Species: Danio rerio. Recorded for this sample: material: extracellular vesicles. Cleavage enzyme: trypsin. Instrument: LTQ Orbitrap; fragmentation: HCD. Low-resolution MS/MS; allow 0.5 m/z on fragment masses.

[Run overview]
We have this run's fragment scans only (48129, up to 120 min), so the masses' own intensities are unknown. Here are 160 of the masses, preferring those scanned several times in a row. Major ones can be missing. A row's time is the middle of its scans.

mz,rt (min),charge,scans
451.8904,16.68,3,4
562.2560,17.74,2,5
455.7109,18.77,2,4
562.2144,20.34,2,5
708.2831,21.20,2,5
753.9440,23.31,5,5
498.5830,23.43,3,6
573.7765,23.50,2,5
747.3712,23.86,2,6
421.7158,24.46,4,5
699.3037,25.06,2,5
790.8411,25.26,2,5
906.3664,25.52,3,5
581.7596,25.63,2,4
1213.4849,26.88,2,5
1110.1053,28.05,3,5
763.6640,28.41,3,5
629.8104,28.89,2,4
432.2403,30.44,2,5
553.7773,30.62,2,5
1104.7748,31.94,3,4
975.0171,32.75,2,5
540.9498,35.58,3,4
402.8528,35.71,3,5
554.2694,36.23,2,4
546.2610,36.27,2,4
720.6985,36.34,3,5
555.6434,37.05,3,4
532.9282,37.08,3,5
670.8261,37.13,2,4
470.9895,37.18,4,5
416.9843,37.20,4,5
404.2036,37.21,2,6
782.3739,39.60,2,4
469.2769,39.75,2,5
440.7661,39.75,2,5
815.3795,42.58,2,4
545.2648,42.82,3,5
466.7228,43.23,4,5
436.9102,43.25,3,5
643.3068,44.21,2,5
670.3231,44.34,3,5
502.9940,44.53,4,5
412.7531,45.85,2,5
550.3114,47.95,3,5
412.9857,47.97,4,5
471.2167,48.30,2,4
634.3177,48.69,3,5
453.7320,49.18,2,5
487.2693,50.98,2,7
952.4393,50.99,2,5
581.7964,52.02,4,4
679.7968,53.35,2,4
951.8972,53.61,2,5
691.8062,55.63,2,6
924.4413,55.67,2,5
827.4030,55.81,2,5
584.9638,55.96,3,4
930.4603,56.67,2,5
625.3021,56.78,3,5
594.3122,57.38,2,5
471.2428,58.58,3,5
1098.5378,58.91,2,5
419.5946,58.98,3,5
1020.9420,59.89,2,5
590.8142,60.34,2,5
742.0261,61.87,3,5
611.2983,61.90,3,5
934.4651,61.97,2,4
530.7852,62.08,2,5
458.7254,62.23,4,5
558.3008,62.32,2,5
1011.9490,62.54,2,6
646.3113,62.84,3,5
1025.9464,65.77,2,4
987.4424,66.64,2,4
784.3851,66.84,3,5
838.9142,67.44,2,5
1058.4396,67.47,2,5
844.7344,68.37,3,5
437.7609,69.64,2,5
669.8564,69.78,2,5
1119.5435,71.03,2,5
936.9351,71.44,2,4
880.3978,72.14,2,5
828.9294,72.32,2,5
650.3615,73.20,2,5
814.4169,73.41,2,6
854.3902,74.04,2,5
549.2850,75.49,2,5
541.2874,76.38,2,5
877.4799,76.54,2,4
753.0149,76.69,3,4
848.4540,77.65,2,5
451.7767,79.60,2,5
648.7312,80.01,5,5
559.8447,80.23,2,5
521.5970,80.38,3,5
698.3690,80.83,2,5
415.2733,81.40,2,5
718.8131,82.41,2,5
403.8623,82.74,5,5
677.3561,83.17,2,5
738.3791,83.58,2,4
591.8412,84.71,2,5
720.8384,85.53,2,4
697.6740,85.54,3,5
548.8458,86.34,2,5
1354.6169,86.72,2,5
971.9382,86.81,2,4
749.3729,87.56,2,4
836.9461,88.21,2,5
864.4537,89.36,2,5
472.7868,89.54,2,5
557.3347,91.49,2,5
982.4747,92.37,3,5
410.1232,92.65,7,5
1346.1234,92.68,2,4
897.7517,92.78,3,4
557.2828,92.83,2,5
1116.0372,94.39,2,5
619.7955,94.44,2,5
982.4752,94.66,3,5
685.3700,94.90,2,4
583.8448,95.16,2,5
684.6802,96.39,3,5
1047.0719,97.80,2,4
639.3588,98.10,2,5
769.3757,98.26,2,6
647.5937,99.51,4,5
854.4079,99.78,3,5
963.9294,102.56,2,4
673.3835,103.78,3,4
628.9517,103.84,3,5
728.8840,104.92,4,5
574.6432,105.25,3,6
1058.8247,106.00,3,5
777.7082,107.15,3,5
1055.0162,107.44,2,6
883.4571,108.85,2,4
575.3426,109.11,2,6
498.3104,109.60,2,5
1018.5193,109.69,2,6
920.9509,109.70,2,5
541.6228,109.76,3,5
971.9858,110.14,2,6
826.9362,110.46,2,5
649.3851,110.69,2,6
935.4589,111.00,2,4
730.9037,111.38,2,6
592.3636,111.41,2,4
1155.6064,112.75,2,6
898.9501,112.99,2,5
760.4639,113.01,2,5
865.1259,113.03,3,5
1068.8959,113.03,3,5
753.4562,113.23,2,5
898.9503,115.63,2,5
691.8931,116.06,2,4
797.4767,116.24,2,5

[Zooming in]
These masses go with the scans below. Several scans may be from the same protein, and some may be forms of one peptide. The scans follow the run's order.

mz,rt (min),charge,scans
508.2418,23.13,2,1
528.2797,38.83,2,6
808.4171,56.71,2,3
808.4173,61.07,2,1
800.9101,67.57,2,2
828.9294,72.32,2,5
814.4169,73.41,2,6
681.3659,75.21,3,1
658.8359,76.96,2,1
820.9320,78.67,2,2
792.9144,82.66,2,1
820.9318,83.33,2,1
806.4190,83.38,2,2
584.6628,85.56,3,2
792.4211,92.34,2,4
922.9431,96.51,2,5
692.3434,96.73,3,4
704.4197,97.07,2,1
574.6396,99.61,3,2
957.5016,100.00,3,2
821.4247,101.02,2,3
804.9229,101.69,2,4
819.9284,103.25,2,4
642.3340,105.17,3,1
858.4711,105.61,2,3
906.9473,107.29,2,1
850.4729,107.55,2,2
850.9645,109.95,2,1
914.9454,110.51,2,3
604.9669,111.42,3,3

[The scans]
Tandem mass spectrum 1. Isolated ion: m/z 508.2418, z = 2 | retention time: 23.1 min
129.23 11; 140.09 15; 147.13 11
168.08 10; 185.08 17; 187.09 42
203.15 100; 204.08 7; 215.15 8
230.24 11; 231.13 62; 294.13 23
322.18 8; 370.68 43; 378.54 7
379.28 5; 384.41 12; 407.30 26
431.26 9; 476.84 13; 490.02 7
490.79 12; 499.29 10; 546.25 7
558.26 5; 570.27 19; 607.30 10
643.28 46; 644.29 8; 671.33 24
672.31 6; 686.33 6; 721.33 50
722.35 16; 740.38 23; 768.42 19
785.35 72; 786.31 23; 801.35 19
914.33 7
Match: TENTYLM(+15.99)K
Match confidence: near certain
Other contenders: none
Protein: Vitellogenin 1 (vtg1, Q1LWN2)
Marked peaks:
y1	147.13
a2	203.15
b2	231.13
y2	294.13
y6-H2O²⁺	384.41
y3	407.30
parent-H2O²⁺	499.29
y4	570.27
y5	671.33
y5 isotope	672.31
b6	722.35
y6-NH3	768.42
y6	785.35
y6 isotope	786.31
y7	914.33

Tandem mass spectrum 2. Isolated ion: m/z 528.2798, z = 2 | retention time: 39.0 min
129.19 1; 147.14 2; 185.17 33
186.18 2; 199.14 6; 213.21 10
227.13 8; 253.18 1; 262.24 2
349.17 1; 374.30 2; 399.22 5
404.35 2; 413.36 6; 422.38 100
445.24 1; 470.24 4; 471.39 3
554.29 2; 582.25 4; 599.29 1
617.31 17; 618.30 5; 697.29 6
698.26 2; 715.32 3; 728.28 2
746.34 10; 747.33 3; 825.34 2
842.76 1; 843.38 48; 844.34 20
Match: LVPEFAHDK
Match confidence: near certain
Other contenders: none
Protein: Vitellogenin 1 (vtg1, Q1LWN2)
Marked peaks:
y1	147.14
a2	185.17
b2	213.21
y2	262.24
y3	399.22
y7-H2O²⁺	413.36
y7²⁺	422.38
y4	470.24
y5-H2O	599.29
y5	617.31
y5 isotope	618.30
y6	746.34
y6 isotope	747.33
y7	843.38
y7 isotope	844.34

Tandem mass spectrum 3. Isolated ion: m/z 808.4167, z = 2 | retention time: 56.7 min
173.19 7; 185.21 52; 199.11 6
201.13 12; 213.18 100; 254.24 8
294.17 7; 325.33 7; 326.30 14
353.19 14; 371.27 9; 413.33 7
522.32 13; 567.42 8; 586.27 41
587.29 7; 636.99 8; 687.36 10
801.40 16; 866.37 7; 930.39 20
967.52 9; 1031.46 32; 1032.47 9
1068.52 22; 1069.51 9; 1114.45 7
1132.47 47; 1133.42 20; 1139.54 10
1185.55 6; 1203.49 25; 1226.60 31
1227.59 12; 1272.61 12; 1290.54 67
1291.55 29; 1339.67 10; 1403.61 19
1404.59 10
Match: VLISATTENTYLM(+31.99)K
Match confidence: very likely
Other contenders: none
Protein: Vitellogenin 1 (vtg1, Q1LWN2)
Marked peaks:
a2	185.21
b2	213.18
b3	326.30
b4	413.33
b6-H2O	567.42
y4	586.27
y4 isotope	587.29
y11-H2O²⁺	636.99
y5	687.36
y6	801.40
y7	930.39
y8	1031.46
y8 isotope	1032.47
y9-H2O	1114.45
y9	1132.47
y9 isotope	1133.42
y10-H2O	1185.55
y10	1203.49
y11-H2O	1272.61
y11	1290.54
y11 isotope	1291.55
y12	1403.61
y12 isotope	1404.59

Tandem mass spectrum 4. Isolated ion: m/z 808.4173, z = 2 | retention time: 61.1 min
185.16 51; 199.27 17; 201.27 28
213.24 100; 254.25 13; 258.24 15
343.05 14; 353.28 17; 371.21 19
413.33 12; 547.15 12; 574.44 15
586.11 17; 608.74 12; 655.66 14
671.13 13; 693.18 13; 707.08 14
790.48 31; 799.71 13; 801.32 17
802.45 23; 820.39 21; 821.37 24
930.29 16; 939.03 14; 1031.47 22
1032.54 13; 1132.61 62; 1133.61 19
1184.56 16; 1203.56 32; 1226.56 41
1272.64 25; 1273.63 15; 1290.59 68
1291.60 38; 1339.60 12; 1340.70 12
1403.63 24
The same precursor as scan 3, but 4 min later. Shared peaks include that scan's y4, y6, y7, y8, y9, y10, y11 and y12.
Match: VLISATTENTYLM(+31.99)K
Match confidence: very likely
Other contenders: none
Protein: Vitellogenin 1 (vtg1, Q1LWN2)
Marked peaks:
a2	185.16
b2	213.24
b4	413.33
y4	586.11
parent-H2O²⁺	799.71
y6	801.32
y7	930.29
y8	1031.47
y8 isotope	1032.54
y9	1132.61
y9 isotope	1133.61
y10	1203.56
y11-H2O	1272.64
y11-H2O isotope	1273.63
y11	1290.59
y11 isotope	1291.60
y12	1403.63

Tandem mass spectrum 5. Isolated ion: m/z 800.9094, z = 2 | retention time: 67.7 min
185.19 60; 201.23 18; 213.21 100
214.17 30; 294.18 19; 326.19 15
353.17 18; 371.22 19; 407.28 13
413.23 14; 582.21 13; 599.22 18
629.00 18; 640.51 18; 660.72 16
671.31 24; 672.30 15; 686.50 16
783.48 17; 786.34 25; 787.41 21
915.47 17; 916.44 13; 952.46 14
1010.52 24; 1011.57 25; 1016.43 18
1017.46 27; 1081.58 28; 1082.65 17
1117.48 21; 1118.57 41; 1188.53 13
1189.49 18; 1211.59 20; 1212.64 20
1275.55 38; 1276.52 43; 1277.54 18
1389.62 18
Against scan 1, the neutral mass is about 585.34 Da heavier. The peaks in common include that scan's y2, y3 and y5.
Match: VLISATTEN(+0.98)TYLM(+15.99)K
Match confidence: very likely
Other contenders: none
Protein: Vitellogenin 1 (vtg1, Q1LWN2)
Marked peaks:
a2	185.19
b2	213.21
y2	294.18
b3	326.19
y3	407.28
b4	413.23
y5	671.31
y6	786.34
y7	915.47
y7 isotope	916.44
y8	1016.43
y9	1117.48
y10	1188.53
y11	1275.55

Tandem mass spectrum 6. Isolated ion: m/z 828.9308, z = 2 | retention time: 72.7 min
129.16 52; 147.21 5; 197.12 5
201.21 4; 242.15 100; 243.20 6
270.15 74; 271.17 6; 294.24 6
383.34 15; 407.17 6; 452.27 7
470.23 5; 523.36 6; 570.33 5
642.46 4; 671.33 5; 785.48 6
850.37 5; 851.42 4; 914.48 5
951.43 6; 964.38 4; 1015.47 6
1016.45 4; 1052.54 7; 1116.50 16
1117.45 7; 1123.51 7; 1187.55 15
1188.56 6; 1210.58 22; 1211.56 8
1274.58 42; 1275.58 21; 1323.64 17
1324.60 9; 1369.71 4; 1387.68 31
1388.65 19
Against scan 5, the neutral mass is about 56.04 Da heavier. Recurring here: scan 5's y2, y3 and y5.
Match: (+57.02)-VLISATTENTYLM(+15.99)K
Match confidence: likely
Other contenders: none
Protein: Vitellogenin 1 (vtg1, Q1LWN2), if the peptide is right
Marked peaks:
a1	129.16
y1	147.21
a2	242.15
b2	270.15
y2	294.24
b3	383.34
y3	407.17
b4-H2O	452.27
b4	470.23
b5-H2O	523.36
y4	570.33
b6	642.46
y5	671.33
y6	785.48
y7	914.48
y8	1015.47
y8 isotope	1016.45
y9	1116.50
y9 isotope	1117.45
y10	1187.55
y10 isotope	1188.56
y11	1274.58
y11 isotope	1275.58
y12-H2O	1369.71
y12	1387.68
y12 isotope	1388.65

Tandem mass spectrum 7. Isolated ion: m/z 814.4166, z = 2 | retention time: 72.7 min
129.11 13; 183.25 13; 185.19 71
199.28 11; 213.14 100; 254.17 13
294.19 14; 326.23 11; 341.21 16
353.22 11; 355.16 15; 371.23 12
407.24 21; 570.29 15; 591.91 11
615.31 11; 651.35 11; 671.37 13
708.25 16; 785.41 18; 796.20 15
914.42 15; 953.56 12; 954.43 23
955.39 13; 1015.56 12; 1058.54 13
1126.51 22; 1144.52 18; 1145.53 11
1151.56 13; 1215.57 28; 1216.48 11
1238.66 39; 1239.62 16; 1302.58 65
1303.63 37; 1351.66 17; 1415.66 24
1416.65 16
Relative to scan 5, this peptide measures about 27.01 Da heavier. Shared peaks include that scan's b2, b3, y2, y3 and y5. Moved by the same mass: that scan's y9 to 1144.52, y10 to 1215.57, y11 to 1302.58.
Match: VLISAT(+27.99)TENTYLM(+15.99)K
Match confidence: likely
Other contenders: VLISATT(+27.99)ENTYLM(+15.99)K [long shot]
Protein: Vitellogenin 1 (vtg1, Q1LWN2)
Marked peaks for the first candidate:
y1-H2O	129.11
a2	185.19
b2	213.14
y2	294.19
b3	326.23
y3	407.24
y4	570.29
y5	671.37
y12²⁺	708.25
y6	785.41
y7	914.42
y8	1015.56
b10	1058.54
y9-H2O	1126.51
y9	1144.52
y9 isotope	1145.53
y10	1215.57
y10 isotope	1216.48
y11	1302.58
y11 isotope	1303.63
y12	1415.66
y12 isotope	1416.65

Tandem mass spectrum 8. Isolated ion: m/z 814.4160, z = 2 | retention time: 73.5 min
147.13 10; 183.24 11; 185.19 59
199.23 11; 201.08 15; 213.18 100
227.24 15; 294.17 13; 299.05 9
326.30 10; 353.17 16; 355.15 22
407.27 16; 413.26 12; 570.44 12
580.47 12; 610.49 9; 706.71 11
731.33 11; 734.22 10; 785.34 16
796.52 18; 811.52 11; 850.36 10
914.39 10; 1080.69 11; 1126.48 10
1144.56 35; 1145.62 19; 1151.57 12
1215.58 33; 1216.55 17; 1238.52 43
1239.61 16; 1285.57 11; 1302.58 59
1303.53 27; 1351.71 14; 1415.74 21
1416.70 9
Match: VLISAT(+27.99)TENTYLM(+15.99)K
Match confidence: toss-up
Other contenders: VLISATT(+27.99)ENTYLM(+15.99)K [toss-up]
Protein: Vitellogenin 1 (vtg1, Q1LWN2)
Marked peaks for the first candidate:
y1	147.13
a2	185.19
b2	213.18
y2	294.17
b3	326.30
y3	407.27
b4	413.26
y4	570.44
y6	785.34
y7	914.39
y9-H2O	1126.48
y9	1144.56
y9 isotope	1145.62
y10	1215.58
y10 isotope	1216.55
y11-NH3	1285.57
y11	1302.58
y11 isotope	1303.53
y12	1415.74
y12 isotope	1416.70

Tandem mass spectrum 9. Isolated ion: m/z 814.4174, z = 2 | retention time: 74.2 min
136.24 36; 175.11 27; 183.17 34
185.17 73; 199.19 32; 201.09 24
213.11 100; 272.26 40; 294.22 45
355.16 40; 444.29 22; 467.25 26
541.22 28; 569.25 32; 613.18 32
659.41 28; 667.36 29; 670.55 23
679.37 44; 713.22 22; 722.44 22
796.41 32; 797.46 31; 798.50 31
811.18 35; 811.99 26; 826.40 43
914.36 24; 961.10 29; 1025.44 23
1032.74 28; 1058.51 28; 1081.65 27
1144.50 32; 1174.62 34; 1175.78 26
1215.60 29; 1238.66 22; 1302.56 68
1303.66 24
Match: VLISATT(+27.99)ENTYLM(+15.99)K
Match confidence: toss-up
Other contenders: VLISAT(+27.99)TENTYLM(+15.99)K [long shot]; VLISATTENT(+27.99)YLM(+15.99)K [long shot]
Protein: Vitellogenin 1 (vtg1, Q1LWN2)
Marked peaks for the first candidate:
immonium Y	136.24
a2	185.17
b2	213.11
y2	294.22
b5-NH3	467.25
y7	914.36
y8-H2O	1025.44
b10	1058.51
y9	1144.50
y10	1215.60
y11	1302.56
y11 isotope	1303.66

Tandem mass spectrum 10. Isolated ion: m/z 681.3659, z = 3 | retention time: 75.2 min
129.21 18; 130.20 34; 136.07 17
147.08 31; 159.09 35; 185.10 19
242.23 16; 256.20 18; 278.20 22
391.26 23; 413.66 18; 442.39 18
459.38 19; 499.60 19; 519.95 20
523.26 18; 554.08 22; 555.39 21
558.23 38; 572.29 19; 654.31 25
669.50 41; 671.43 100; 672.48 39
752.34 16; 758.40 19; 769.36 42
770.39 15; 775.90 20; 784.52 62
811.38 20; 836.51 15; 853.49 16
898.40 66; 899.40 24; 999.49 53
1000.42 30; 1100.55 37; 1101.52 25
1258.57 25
Match: VSSK(+57.02)VLISATTENTYLMK
Match confidence: toss-up
Other contenders: (+57.02)-VSSKVLISATTENTYLMK [long shot]
Protein: Vitellogenin 1 (vtg1, Q1LWN2), if the peptide is right
Marked peaks for the first candidate:
y1-H2O	129.21
immonium Y	136.07
y1	147.08
a2	159.09
b3-H2O	256.20
y2	278.20
y3	391.26
b4	459.38
b5	558.23
b6-NH3	654.31
b6	671.43
b6 isotope	672.48
y6-NH3	752.34
y6	769.36
y6 isotope	770.39
b7	784.52
b8-H2O	853.49
y7	898.40
y7 isotope	899.40
y8	999.49
y8 isotope	1000.42
y9	1100.55
y9 isotope	1101.52
y11	1258.57

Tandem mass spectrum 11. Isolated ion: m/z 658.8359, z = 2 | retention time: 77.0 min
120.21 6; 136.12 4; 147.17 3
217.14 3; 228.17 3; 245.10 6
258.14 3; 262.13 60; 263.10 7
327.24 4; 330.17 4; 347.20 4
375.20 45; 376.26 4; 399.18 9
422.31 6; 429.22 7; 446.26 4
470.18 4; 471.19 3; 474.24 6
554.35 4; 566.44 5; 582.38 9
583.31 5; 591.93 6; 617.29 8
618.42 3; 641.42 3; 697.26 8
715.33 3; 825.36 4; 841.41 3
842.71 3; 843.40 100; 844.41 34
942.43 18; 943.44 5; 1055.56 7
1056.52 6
Relative to scan 2, this peptide measures about 261.11 Da heavier. The peaks in common include scan 2's y1, y3, y4, y5, y7 and y7²⁺. Shifted by that mass: scan 2's b2 to 474.24 (b4 here).
Match: FNLVPEFAHDK
Match confidence: near certain
Other contenders: none
Protein: Vitellogenin 1 (vtg1, Q1LWN2)
Marked peaks:
y1	147.17
y2 or b2	262.13
a3	347.20
b3	375.20
b3 isotope	376.26
y3	399.18
y7²⁺	422.31
a4	446.26
y4	470.18
b4	474.24
b5-NH3	554.35
y5	617.29
y5 isotope	618.42
y7-H2O	825.36
y7	843.40
y7 isotope	844.41
y8	942.43
y8 isotope	943.44

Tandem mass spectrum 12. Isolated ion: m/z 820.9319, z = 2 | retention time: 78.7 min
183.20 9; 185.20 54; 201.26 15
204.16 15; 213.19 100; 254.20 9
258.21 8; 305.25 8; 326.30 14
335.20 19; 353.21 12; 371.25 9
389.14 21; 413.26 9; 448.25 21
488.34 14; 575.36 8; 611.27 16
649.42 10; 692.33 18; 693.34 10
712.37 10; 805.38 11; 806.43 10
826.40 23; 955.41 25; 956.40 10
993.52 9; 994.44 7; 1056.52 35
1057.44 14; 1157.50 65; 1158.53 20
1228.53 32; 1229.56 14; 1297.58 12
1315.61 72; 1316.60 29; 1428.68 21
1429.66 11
Against scan 4, this peptide measures about 25.03 Da heavier. Shared peaks include that scan's b2 and b4. Shifted by that mass: scan 4's y4 to 611.27, y6 to 826.40, y7 to 955.41, y8 to 1056.52, y9 to 1157.50.
Match: VLISATTENTYLMK(+57.02)
Match confidence: toss-up
Other contenders: VLISATTENTYLM(+57.02)K [long shot]
Protein: Vitellogenin 1 (vtg1, Q1LWN2), if the peptide is right
Marked peaks for the first candidate:
a2	185.20
y1	204.16
b2	213.19
b3	326.30
y2	335.20
b4	413.26
y3	448.25
y4	611.27
y11-H2O²⁺	649.42
y5	712.37
y6	826.40
y7	955.41
y7 isotope	956.40
y8	1056.52
y8 isotope	1057.44
y9	1157.50
y9 isotope	1158.53
y10	1228.53
y10 isotope	1229.56
y11-H2O	1297.58
y11	1315.61
y11 isotope	1316.60
y12	1428.68
y12 isotope	1429.66

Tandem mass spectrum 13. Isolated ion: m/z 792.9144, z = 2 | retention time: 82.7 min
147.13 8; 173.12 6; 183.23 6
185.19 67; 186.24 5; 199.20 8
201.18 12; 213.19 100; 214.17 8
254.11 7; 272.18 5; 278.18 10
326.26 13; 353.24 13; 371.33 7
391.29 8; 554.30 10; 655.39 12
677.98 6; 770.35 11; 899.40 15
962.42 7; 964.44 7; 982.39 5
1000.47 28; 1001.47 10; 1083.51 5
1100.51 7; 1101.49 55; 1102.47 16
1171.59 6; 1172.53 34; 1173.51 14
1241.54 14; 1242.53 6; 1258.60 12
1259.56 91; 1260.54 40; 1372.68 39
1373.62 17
Relative to scan 5, this peptide measures about 15.99 Da lighter. The peaks in common include that scan's b2 and b3. Shifted by that mass: that scan's y2 to 278.18, y3 to 391.29, y5 to 655.39, y6 to 770.35, y7 to 899.40.
Match: VLISATTEN(+0.98)TYLMK
Match confidence: near certain
Other contenders: none
Protein: Vitellogenin 1 (vtg1, Q1LWN2)
Marked peaks:
y1	147.13
a2	185.19
b2	213.19
y2	278.18
b3	326.26
y3	391.29
y4	554.30
y5	655.39
y12-H2O²⁺	677.98
y6	770.35
y7	899.40
y8-H2O	982.39
y8	1000.47
y8 isotope	1001.47
y9-H2O	1083.51
y9	1101.49
y9 isotope	1102.47
y10	1172.53
y10 isotope	1173.51
y11-H2O	1241.54
y11	1259.56
y11 isotope	1260.54
y12	1372.68
y12 isotope	1373.62

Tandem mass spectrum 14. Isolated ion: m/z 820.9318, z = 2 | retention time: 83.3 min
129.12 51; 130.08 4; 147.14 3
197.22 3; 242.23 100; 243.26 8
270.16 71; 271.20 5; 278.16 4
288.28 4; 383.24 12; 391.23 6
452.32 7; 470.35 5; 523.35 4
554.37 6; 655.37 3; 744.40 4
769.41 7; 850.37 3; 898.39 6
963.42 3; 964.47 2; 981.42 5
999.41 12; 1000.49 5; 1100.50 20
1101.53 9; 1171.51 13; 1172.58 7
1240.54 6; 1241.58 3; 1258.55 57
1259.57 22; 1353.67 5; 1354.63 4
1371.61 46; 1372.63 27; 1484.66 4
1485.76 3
Against scan 13, the neutral mass is about 56.03 Da heavier. The peaks in common include scan 13's y1, y2, y3, y4 and y5.
Match: (+57.02)-VLISATTENTYLMK
Match confidence: likely
Other contenders: none
Protein: Vitellogenin 1 (vtg1, Q1LWN2), if the peptide is right
Marked peaks:
a1	129.12
y1	147.14
a2	242.23
b2	270.16
y2	278.16
b3	383.24
y3	391.23
b4-H2O	452.32
b4	470.35
b5-H2O	523.35
y4	554.37
y5	655.37
y6	769.41
y7	898.39
y8-H2O	981.42
y8	999.41
y8 isotope	1000.49
y9	1100.50
y9 isotope	1101.53
y10	1171.51
y10 isotope	1172.58
y11-H2O	1240.54
y11	1258.55
y11 isotope	1259.57
y12-H2O	1353.67
y12	1371.61
y12 isotope	1372.63
y13	1484.66
y13 isotope	1485.76

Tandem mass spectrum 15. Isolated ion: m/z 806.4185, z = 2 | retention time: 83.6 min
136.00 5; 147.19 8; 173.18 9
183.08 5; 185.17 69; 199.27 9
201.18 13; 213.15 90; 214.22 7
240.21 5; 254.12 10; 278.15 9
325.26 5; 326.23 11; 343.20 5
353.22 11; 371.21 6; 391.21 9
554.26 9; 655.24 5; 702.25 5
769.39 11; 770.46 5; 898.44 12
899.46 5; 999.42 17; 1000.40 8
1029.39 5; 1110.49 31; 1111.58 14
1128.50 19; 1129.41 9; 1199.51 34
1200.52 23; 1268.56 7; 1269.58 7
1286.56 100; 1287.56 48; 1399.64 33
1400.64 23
Relative to scan 3, this peptide measures about 4.00 Da lighter. Recurring here: that scan's b2 and b3. Shifted by that mass: that scan's y9 to 1128.50, y10 to 1199.51, y11 to 1286.56, y12 to 1399.64.
Match: VLISAT(+27.99)TENTYLMK
Match confidence: very likely
Other contenders: none
Protein: Vitellogenin 1 (vtg1, Q1LWN2)
Marked peaks:
immonium Y	136.00
y1	147.19
a2	185.17
b2	213.15
y2	278.15
b3	326.23
y3	391.21
y4	554.26
y5	655.24
y6	769.39
y6 isotope	770.46
y7	898.44
y7 isotope	899.46
y8	999.42
y8 isotope	1000.40
y9-H2O	1110.49
y9-H2O isotope	1111.58
y9	1128.50
y9 isotope	1129.41
y10	1199.51
y10 isotope	1200.52
y11-H2O	1268.56
y11	1286.56
y11 isotope	1287.56
y12	1399.64
y12 isotope	1400.64

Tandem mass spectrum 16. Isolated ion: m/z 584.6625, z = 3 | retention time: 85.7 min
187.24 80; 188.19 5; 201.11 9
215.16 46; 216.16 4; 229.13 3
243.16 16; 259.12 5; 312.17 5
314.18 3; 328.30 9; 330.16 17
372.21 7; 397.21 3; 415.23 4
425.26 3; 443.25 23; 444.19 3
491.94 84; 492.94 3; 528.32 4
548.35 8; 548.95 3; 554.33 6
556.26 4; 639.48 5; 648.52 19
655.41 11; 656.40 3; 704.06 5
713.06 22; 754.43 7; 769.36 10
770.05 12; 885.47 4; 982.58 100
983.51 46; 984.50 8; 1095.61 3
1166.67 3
Match: TIIEEAIPMVTGPKPR
Match confidence: near certain
Other contenders: none
Protein: a variant or close relative of Vitellogenin 1 (vtg1, Q1LWN2)
Marked peaks:
a2	187.24
y3²⁺	201.11
b2	215.16
b3 or y6²⁺	328.30
b8-H2O²⁺	425.26
y8²⁺	443.25
y9²⁺	491.94
y10²⁺	548.35
y5	554.33
y12²⁺	648.52
y6	655.41
y6 isotope	656.40
y13-H2O²⁺	704.06
y13²⁺	713.06
y7	754.43
y14²⁺	769.36
y8	885.47
y9	982.58
y9 isotope	983.51
y10	1095.61
y11	1166.67

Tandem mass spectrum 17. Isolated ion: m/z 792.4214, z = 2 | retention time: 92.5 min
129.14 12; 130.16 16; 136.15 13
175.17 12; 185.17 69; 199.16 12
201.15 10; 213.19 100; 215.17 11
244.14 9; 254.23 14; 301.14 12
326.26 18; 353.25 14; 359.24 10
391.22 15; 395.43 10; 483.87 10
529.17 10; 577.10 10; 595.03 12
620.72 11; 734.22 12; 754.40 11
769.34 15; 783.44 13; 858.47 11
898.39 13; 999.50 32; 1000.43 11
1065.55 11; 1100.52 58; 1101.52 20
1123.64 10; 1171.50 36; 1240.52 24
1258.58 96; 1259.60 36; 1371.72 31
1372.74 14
Against scan 13, the neutral mass is about 0.99 Da lighter. Recurring here: that scan's b2, b3 and y3.
Match: VLISATTENTYLMK
Match confidence: near certain
Other contenders: none
Protein: Vitellogenin 1 (vtg1, Q1LWN2)
Marked peaks:
y1-H2O	129.14
y1-NH3	130.16
immonium Y	136.15
a2	185.17
b2	213.19
b3	326.26
y3	391.22
y6	769.34
parent-H2O²⁺	783.44
y7	898.39
y8	999.50
y8 isotope	1000.43
y9	1100.52
y9 isotope	1101.52
y10	1171.50
y11-H2O	1240.52
y11	1258.58
y11 isotope	1259.60
y12	1371.72
y12 isotope	1372.74

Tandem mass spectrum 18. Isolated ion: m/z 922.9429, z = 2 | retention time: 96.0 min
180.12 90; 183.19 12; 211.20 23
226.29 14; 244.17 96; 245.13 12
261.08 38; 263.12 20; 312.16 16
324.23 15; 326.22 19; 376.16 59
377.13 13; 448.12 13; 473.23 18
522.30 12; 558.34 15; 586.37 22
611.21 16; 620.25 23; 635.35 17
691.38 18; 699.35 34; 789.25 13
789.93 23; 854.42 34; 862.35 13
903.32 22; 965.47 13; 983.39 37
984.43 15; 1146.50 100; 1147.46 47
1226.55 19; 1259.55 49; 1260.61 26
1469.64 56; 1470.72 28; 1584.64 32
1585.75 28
Match: LM(+15.99)DPLLYEYAGTW(+31.99)PK
Match confidence: very likely
Other contenders: none
Protein: Vitellogenin 1 (vtg1, Q1LWN2)
Marked peaks:
y2	244.17
b2	261.08
b3	376.16
b3 isotope	377.13
b4	473.23
a5	558.34
b5	586.37
y5	620.25
y6	691.38
b6	699.35
y7	854.42
b7	862.35
y8-H2O	965.47
y8	983.39
y8 isotope	984.43
y9	1146.50
y9 isotope	1147.46
y10	1259.55
y10 isotope	1260.61
y12	1469.64
y12 isotope	1470.72
y13	1584.64
y13 isotope	1585.75

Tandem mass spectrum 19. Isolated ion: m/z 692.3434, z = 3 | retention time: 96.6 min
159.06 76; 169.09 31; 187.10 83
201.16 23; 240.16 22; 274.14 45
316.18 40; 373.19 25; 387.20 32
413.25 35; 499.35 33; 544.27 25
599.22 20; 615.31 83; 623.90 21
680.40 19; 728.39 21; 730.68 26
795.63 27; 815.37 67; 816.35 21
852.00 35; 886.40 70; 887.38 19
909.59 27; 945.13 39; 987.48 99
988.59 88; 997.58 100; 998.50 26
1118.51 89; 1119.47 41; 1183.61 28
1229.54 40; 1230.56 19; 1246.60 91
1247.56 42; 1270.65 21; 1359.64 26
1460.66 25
Match: VSADLETIQMTASLAMHEK
Match confidence: near certain
Other contenders: none
Protein: a variant or close relative of Vitellogenin 1 (vtg1, Q1LWN2)
Marked peaks:
a2	159.06
b2-H2O	169.09
b2	187.10
b3-H2O	240.16
b4	373.19
y3	413.25
y4	544.27
y5 or b6	615.31
y11²⁺	623.90
y12²⁺	680.40
y6	728.39
y13²⁺ or b14²⁺	730.68
y14²⁺	795.63
y7	815.37
y7 isotope	816.35
y15²⁺	852.00
y8	886.40
y8 isotope	887.38
y16²⁺	909.59
y17²⁺	945.13
y9	987.48
y10	1118.51
y10 isotope	1119.47
y11	1246.60
y11 isotope	1247.56
y12	1359.64
y13 or b14	1460.66

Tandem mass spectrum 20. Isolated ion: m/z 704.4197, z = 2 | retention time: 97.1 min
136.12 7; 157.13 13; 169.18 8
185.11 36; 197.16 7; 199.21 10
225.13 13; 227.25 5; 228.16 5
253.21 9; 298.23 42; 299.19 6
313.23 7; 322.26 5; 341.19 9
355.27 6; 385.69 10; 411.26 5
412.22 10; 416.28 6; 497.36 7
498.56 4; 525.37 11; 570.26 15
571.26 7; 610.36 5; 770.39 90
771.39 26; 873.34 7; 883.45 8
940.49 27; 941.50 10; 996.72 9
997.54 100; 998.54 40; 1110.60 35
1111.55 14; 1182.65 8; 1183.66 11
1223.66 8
Match: ALLLGGLPQEGLAR
Match confidence: near certain
Other contenders: none
Protein: Vitellogenin 1 (vtg1, Q1LWN2)
Marked peaks:
a2 or y1-H2O	157.13
b2	185.11
b3	298.23
y3-H2O	341.19
y7²⁺	385.69
b4	411.26
y4	416.28
a6	497.36
b6	525.37
a7	610.36
y7	770.39
y7 isotope	771.39
y8	883.45
y9	940.49
y9 isotope	941.50
y10	997.54
y10 isotope	998.54
y11	1110.60
y11 isotope	1111.55
y12	1223.66

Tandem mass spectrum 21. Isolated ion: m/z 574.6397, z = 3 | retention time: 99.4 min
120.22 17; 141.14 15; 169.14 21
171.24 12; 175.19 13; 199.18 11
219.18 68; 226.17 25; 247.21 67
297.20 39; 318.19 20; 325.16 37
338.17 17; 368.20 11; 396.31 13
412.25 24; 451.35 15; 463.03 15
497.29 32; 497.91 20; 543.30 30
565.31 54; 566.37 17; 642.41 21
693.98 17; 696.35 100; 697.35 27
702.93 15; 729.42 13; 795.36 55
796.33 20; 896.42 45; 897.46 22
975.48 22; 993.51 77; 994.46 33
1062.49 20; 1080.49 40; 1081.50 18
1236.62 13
Match: VFAPAGVSPTVMNLYR
Match confidence: near certain
Other contenders: none
Protein: a variant or close relative of Vitellogenin 1 (vtg1, Q1LWN2)
Marked peaks:
immonium F	120.22
y1	175.19
a2	219.18
y3²⁺	226.17
b2	247.21
b3	318.19
y2	338.17
y3	451.35
y8²⁺	497.29
b6	543.30
y4	565.31
y4 isotope	566.37
b7	642.41
y13-H2O²⁺	693.98
y5	696.35
y5 isotope	697.35
y13²⁺	702.93
b8	729.42
y6	795.36
y6 isotope	796.33
y7	896.42
y7 isotope	897.46
y8-H2O	975.48
y8	993.51
y8 isotope	994.46
y9-H2O	1062.49
y9	1080.49
y9 isotope	1081.50
y11	1236.62

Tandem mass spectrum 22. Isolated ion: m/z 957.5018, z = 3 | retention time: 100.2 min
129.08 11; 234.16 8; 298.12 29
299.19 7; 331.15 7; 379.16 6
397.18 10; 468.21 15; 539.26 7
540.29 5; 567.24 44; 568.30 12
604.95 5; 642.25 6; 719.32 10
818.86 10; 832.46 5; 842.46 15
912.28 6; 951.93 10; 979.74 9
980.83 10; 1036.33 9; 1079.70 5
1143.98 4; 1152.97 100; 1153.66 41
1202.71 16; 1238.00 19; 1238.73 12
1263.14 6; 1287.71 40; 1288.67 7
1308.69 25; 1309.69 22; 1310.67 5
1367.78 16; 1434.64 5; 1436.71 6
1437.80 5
Match: HC(+57.02)VAVPSC(+57.02)PAELLKPIHEITAEAISK
Match confidence: very likely
Other contenders: none
Protein: a variant or close relative of Vitellogenin 1 (vtg1, Q1LWN2)
Marked peaks:
y1-H2O	129.08
y2	234.16
b2	298.12
b3-H2O	379.16
b3	397.18
b4	468.21
a5	539.26
b5	567.24
b5 isotope	568.30
b11²⁺	604.95
y7	719.32
b22³⁺	818.86
y8	832.46
b23³⁺	842.46
parent-H2O³⁺	951.93
y18²⁺	980.83
y21²⁺	1152.97
b21-H2O²⁺	1153.66
y23²⁺	1238.00
y12	1308.69
y12 isotope	1309.69
b13	1434.64
y13	1436.71
y13 isotope	1437.80

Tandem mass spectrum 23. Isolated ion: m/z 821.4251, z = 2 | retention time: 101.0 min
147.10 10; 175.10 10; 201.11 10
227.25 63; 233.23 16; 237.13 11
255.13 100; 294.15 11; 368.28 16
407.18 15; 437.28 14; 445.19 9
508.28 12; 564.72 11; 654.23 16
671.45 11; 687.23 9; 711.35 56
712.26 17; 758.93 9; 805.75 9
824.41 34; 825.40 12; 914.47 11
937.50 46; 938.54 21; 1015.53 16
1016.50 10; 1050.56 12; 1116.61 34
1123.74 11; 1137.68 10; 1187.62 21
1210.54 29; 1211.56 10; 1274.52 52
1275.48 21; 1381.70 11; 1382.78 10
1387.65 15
Relative to scan 5, this peptide measures about 41.03 Da heavier. Recurring here: that scan's y2, y3 and y5.
Match: (+42.01)-VLISATTENTYLM(+15.99)K
Match confidence: likely
Other contenders: none
Protein: Vitellogenin 1 (vtg1, Q1LWN2), if the peptide is right
Marked peaks:
y1	147.10
a2	227.25
b2-H2O	237.13
b2	255.13
y2	294.15
b3	368.28
y3	407.18
b4-H2O	437.28
b5-H2O or y8²⁺	508.28
y5-NH3	654.23
y5	671.45
y7	914.47
y8	1015.53
y8 isotope	1016.50
y9	1116.61
y10	1187.62
y11	1274.52
y11 isotope	1275.48
y12	1387.65

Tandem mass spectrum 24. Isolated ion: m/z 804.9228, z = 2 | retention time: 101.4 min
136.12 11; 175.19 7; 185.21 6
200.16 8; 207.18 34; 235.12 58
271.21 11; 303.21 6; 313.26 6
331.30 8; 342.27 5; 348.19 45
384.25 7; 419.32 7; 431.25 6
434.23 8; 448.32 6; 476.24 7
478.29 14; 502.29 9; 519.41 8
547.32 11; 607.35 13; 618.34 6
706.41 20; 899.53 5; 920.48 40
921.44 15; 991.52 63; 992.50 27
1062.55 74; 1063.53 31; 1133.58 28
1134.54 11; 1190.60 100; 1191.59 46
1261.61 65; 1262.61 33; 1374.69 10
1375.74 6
Match: AYLAGAAADVVEFGVR
Match confidence: near certain
Other contenders: none
Protein: a variant or close relative of Vitellogenin 1 (vtg1, Q1LWN2)
Marked peaks:
immonium Y	136.12
y1	175.19
a2	207.18
b2	235.12
y3-H2O	313.26
y3	331.30
b3	348.19
b4	419.32
a5	448.32
b5	476.24
y4	478.29
a6	519.41
b6	547.32
y5	607.35
b7	618.34
y6	706.41
y8	920.48
y8 isotope	921.44
y9	991.52
y9 isotope	992.50
y10	1062.55
y10 isotope	1063.53
y11	1133.58
y11 isotope	1134.54
y12	1190.60
y12 isotope	1191.59
y13	1261.61
y13 isotope	1262.61
y14	1374.69
y14 isotope	1375.74

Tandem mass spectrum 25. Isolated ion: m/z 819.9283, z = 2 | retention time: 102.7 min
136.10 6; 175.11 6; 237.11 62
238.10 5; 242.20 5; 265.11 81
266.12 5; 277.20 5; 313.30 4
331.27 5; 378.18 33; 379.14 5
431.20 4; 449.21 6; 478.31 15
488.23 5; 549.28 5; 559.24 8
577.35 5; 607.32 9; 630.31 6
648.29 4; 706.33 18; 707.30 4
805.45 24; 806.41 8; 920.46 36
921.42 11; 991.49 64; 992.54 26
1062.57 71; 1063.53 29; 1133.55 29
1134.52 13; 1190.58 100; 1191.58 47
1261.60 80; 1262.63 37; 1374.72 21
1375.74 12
Match: TYLAGAAADVVEFGVR
Match confidence: near certain
Other contenders: none
Protein: a variant or close relative of Vitellogenin 1 (vtg1, Q1LWN2)
Marked peaks:
immonium Y	136.10
y1	175.11
a2	237.11
b2	265.11
y3-H2O	313.30
y3	331.27
b3	378.18
b3 isotope	379.14
b4-H2O	431.20
b4	449.21
y4	478.31
b5-H2O	488.23
a6	549.28
b6-H2O	559.24
b6	577.35
y5	607.32
b7-H2O	630.31
b7	648.29
y6	706.33
y6 isotope	707.30
y7	805.45
y8	920.46
y8 isotope	921.42
y9	991.49
y9 isotope	992.54
y10	1062.57
y10 isotope	1063.53
y11	1133.55
y11 isotope	1134.52
y12	1190.58
y12 isotope	1191.58
y13	1261.60
y13 isotope	1262.63
y14	1374.72
y14 isotope	1375.74

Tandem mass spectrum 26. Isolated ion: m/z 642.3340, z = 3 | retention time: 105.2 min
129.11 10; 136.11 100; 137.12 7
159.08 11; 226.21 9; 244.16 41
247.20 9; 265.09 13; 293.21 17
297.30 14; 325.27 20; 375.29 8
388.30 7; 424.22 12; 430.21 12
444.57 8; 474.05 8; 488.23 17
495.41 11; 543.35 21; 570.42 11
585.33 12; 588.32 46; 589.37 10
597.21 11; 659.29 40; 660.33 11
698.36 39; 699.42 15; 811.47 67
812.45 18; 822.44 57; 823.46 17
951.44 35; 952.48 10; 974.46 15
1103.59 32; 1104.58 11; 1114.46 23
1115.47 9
Match: KLMDPLLYEYAGTWPK
Match confidence: near certain
Other contenders: none
Protein: Vitellogenin 1 (vtg1, Q1LWN2)
Marked peaks:
y1-H2O	129.11
immonium Y	136.11
immonium W	159.08
y2-H2O	226.21
y2	244.16
b5²⁺	293.21
y3	430.21
b4	488.23
b9-H2O²⁺	543.35
b5	585.33
y5	588.32
y5 isotope	589.37
y6	659.29
y6 isotope	660.33
b6	698.36
b6 isotope	699.42
b7	811.47
b7 isotope	812.45
y7	822.44
y7 isotope	823.46
y8	951.44
y8 isotope	952.48
b8	974.46
b9	1103.59
b9 isotope	1104.58
y9	1114.46
y9 isotope	1115.47

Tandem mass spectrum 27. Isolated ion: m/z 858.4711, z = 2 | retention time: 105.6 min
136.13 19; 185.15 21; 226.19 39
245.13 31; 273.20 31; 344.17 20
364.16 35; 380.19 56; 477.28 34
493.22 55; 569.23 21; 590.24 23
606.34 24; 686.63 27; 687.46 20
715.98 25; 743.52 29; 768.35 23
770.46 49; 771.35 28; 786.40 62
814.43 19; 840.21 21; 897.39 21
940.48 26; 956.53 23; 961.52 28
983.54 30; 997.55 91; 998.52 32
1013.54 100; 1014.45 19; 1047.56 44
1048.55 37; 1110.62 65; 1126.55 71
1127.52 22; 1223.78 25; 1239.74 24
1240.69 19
Match: YEALLLGGLP(+15.99)QEGLAR
Match confidence: long shot
Other contenders: none
Protein: Vitellogenin 1 (vtg1, Q1LWN2), if the peptide is right
Marked peaks:
b3	364.16
b4	477.28
b5	590.24
y7	786.40
y9	956.53
y10	1013.54
y10 isotope	1014.45
y11	1126.55
y11 isotope	1127.52
y12	1239.74
y12 isotope	1240.69

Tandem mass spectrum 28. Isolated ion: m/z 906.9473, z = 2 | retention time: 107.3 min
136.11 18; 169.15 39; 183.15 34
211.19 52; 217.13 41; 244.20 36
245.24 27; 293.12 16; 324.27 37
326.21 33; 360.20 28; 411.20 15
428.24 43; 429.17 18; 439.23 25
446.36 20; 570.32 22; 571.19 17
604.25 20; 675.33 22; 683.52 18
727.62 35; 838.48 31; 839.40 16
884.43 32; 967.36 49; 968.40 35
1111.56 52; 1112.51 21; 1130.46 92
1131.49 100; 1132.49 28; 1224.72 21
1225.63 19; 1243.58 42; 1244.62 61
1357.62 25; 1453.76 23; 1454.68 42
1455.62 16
Match: LMDPLLYEYAGTW(+15.99)PK
Match confidence: very likely
Other contenders: none
Protein: Vitellogenin 1 (vtg1, Q1LWN2)
Marked peaks:
immonium Y	136.11
a2	217.13
y2	244.20
b3	360.20
y3-H2O	428.24
b4-H2O	439.23
y3	446.36
b5	570.32
y5	604.25
y6	675.33
b6	683.52
y12²⁺	727.62
y7	838.48
y7 isotope	839.40
y8	967.36
y8 isotope	968.40
y9	1130.46
y10	1243.58
y12	1453.76

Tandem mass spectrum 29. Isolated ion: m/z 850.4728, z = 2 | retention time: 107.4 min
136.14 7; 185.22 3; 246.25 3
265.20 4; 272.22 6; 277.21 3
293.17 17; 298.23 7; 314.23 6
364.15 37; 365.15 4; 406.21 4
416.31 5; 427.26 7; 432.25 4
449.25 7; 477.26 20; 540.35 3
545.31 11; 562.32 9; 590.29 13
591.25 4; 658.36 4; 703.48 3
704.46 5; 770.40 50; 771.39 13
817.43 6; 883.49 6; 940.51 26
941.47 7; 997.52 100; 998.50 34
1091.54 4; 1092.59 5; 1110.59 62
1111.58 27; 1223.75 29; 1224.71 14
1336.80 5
Against scan 20, the neutral mass is about 292.11 Da heavier. Recurring here: that scan's y4, y7, y8, y9, y10, y11 and y12. Shifted by that mass: that scan's b2 to 477.26 (b4 here), b3 to 590.29 (b5 here), b4 to 703.48 (b6 here), b6 to 817.43 (b8 here).
Match: YEALLLGGLPQEGLAR
Match confidence: near certain
Other contenders: none
Protein: Vitellogenin 1 (vtg1, Q1LWN2)
Marked peaks:
y2	246.25
a2	265.20
b2	293.17
b3	364.15
b3 isotope	365.15
y4	416.31
a4	449.25
b4	477.26
y5	545.31
a5	562.32
b5	590.29
b5 isotope	591.25
b6	703.48
y14²⁺	704.46
y7	770.40
y7 isotope	771.39
b8	817.43
y8	883.49
y9	940.51
y9 isotope	941.47
y10	997.52
y10 isotope	998.50
y11-H2O	1092.59
y11	1110.59
y11 isotope	1111.58
y12	1223.75
y12 isotope	1224.71
y13	1336.80

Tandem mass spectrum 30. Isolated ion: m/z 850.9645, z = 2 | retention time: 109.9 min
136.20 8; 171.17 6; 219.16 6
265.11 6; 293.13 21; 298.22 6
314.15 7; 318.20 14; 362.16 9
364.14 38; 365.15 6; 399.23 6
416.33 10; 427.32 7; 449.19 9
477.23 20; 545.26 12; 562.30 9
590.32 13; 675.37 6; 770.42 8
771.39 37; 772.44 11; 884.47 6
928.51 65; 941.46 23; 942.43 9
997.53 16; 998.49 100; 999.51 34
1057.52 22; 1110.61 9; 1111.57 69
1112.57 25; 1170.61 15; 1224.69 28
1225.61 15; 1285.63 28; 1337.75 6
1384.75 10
Relative to scan 29, this peptide measures about 0.98 Da heavier. Recurring here: scan 29's b2, b3, b4, b5, y4 and y5.
Match: YEALLLGGLPQ(+0.98)EGLAR
Match confidence: near certain
Other contenders: none
Protein: Vitellogenin 1 (vtg1, Q1LWN2)
Marked peaks:
a2	265.11
b2	293.13
b3	364.14
b3 isotope	365.15
y4-NH3	399.23
y4	416.33
a4	449.19
b4	477.23
y5	545.26
a5	562.30
b5	590.32
a6	675.37
y7	771.39
y7 isotope	772.44
y8	884.47
y9	941.46
y9 isotope	942.43
y10	998.49
y10 isotope	999.51
y11	1111.57
y11 isotope	1112.57
y12	1224.69
y12 isotope	1225.61
b12	1285.63
y13	1337.75

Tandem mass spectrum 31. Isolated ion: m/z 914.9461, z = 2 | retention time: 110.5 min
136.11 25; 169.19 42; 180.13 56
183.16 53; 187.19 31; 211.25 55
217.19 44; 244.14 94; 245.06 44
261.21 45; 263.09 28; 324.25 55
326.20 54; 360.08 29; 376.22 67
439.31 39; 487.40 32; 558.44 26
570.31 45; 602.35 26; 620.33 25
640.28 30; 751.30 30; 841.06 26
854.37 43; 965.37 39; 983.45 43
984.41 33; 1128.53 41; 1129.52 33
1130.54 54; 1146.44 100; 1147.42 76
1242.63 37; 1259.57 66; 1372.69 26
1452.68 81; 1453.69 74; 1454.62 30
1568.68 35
Compared with scan 18, the neutral mass is about 15.99 Da lighter. The peaks in common include scan 18's y2, y5, y7, y8, y9 and y10. Moved by the same mass: that scan's b3 to 360.08, b5 to 570.31.
Match: LMDPLLYEYAGTW(+31.99)PK
Match confidence: very likely
Other contenders: none
Protein: Vitellogenin 1 (vtg1, Q1LWN2)
Marked peaks:
immonium Y	136.11
a2	217.19
y2	244.14
b3	360.08
b5	570.31
y5-H2O	602.35
y5	620.33
y7	854.37
y8	983.45
y8 isotope	984.41
y9	1146.44
y9 isotope	1147.42
y10	1259.57
y11	1372.69

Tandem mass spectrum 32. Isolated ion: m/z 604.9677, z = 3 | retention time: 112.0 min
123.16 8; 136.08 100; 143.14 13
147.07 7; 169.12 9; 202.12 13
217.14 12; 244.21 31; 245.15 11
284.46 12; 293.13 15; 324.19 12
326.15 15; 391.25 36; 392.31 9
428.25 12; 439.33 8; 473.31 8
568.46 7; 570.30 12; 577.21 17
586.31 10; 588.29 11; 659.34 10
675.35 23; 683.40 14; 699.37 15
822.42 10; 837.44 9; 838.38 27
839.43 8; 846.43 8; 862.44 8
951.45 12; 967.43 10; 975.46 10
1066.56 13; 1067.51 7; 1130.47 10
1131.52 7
Same neutral mass as scan 28, in a different charge state, but 5 min later. The peaks in common include that scan's b5, b6, y2, y6, y7, y8 and y9.
Match: LMDPLLYEYAGTW(+15.99)PK
Match confidence: likely
Other contenders: none
Protein: Vitellogenin 1 (vtg1, Q1LWN2), if the peptide is right
Marked peaks:
immonium Y	136.08
y1	147.07
a2	217.14
y2	244.21
y3-H2O	428.25
b4-H2O	439.33
b5	570.30
y5-H2O	586.31
y6	675.35
b6	683.40
y7	838.38
y7 isotope	839.43
b7	846.43
y8	967.43
b8	975.46
y9	1130.47
y9 isotope	1131.52

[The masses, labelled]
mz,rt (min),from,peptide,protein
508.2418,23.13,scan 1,TENTYLM(+15.99)K,vtg1
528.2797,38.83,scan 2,LVPEFAHDK,vtg1
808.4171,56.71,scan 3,VLISATTENTYLM(+31.99)K,vtg1
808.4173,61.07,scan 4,VLISATTENTYLM(+31.99)K,vtg1
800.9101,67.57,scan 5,VLISATTEN(+0.98)TYLM(+15.99)K,vtg1
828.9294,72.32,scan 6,(+57.02)-VLISATTENTYLM(+15.99)K (uncertain),"vtg1, if the peptide is right"
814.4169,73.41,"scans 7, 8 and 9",VLISAT(+27.99)TENTYLM(+15.99)K (site uncertain),vtg1
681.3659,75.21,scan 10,VSSK(+57.02)VLISATTENTYLMK (only a guess),"vtg1, if the peptide is right"
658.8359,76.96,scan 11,FNLVPEFAHDK,vtg1
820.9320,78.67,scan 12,VLISATTENTYLMK(+57.02) (uncertain),"vtg1, if the peptide is right"
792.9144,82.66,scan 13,VLISATTEN(+0.98)TYLMK,vtg1
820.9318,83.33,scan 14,(+57.02)-VLISATTENTYLMK (uncertain),"vtg1, if the peptide is right"
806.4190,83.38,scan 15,VLISAT(+27.99)TENTYLMK,vtg1
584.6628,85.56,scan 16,TIIEEAIPMVTGPKPR,a variant or close relative of vtg1
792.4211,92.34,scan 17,VLISATTENTYLMK,vtg1
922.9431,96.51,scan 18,LM(+15.99)DPLLYEYAGTW(+31.99)PK,vtg1
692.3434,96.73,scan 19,VSADLETIQMTASLAMHEK,a variant or close relative of vtg1
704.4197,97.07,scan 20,ALLLGGLPQEGLAR,vtg1
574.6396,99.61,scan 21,VFAPAGVSPTVMNLYR,a variant or close relative of vtg1
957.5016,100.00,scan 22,HC(+57.02)VAVPSC(+57.02)PAELLKPIHEITAEAISK,a variant or close relative of vtg1
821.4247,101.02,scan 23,(+42.01)-VLISATTENTYLM(+15.99)K (uncertain),"vtg1, if the peptide is right"
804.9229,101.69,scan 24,AYLAGAAADVVEFGVR,a variant or close relative of vtg1
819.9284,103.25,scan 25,TYLAGAAADVVEFGVR,a variant or close relative of vtg1
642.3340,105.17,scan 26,KLMDPLLYEYAGTWPK,vtg1
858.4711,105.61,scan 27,YEALLLGGLP(+15.99)QEGLAR (only a guess),"vtg1, if the peptide is right"
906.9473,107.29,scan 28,LMDPLLYEYAGTW(+15.99)PK,vtg1
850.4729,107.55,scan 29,YEALLLGGLPQEGLAR,vtg1
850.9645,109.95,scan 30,YEALLLGGLPQ(+0.98)EGLAR,vtg1
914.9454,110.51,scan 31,LMDPLLYEYAGTW(+31.99)PK,vtg1
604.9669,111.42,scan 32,LMDPLLYEYAGTW(+15.99)PK (uncertain),"vtg1, if the peptide is right"

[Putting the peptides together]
- Scans 1, 2, 3, 4, 5, 7, 8, 9, 11, 13, 15, 16, 17, 18, 19, 20, 21, 22, 24, 25, 26, 28, 29, 30 and 31: 14 peptides of Vitellogenin 1 (vtg1, Q1LWN2) or of its close relatives. Scans 6, 10, 12, 14, 23, 27 and 32 may belong here too.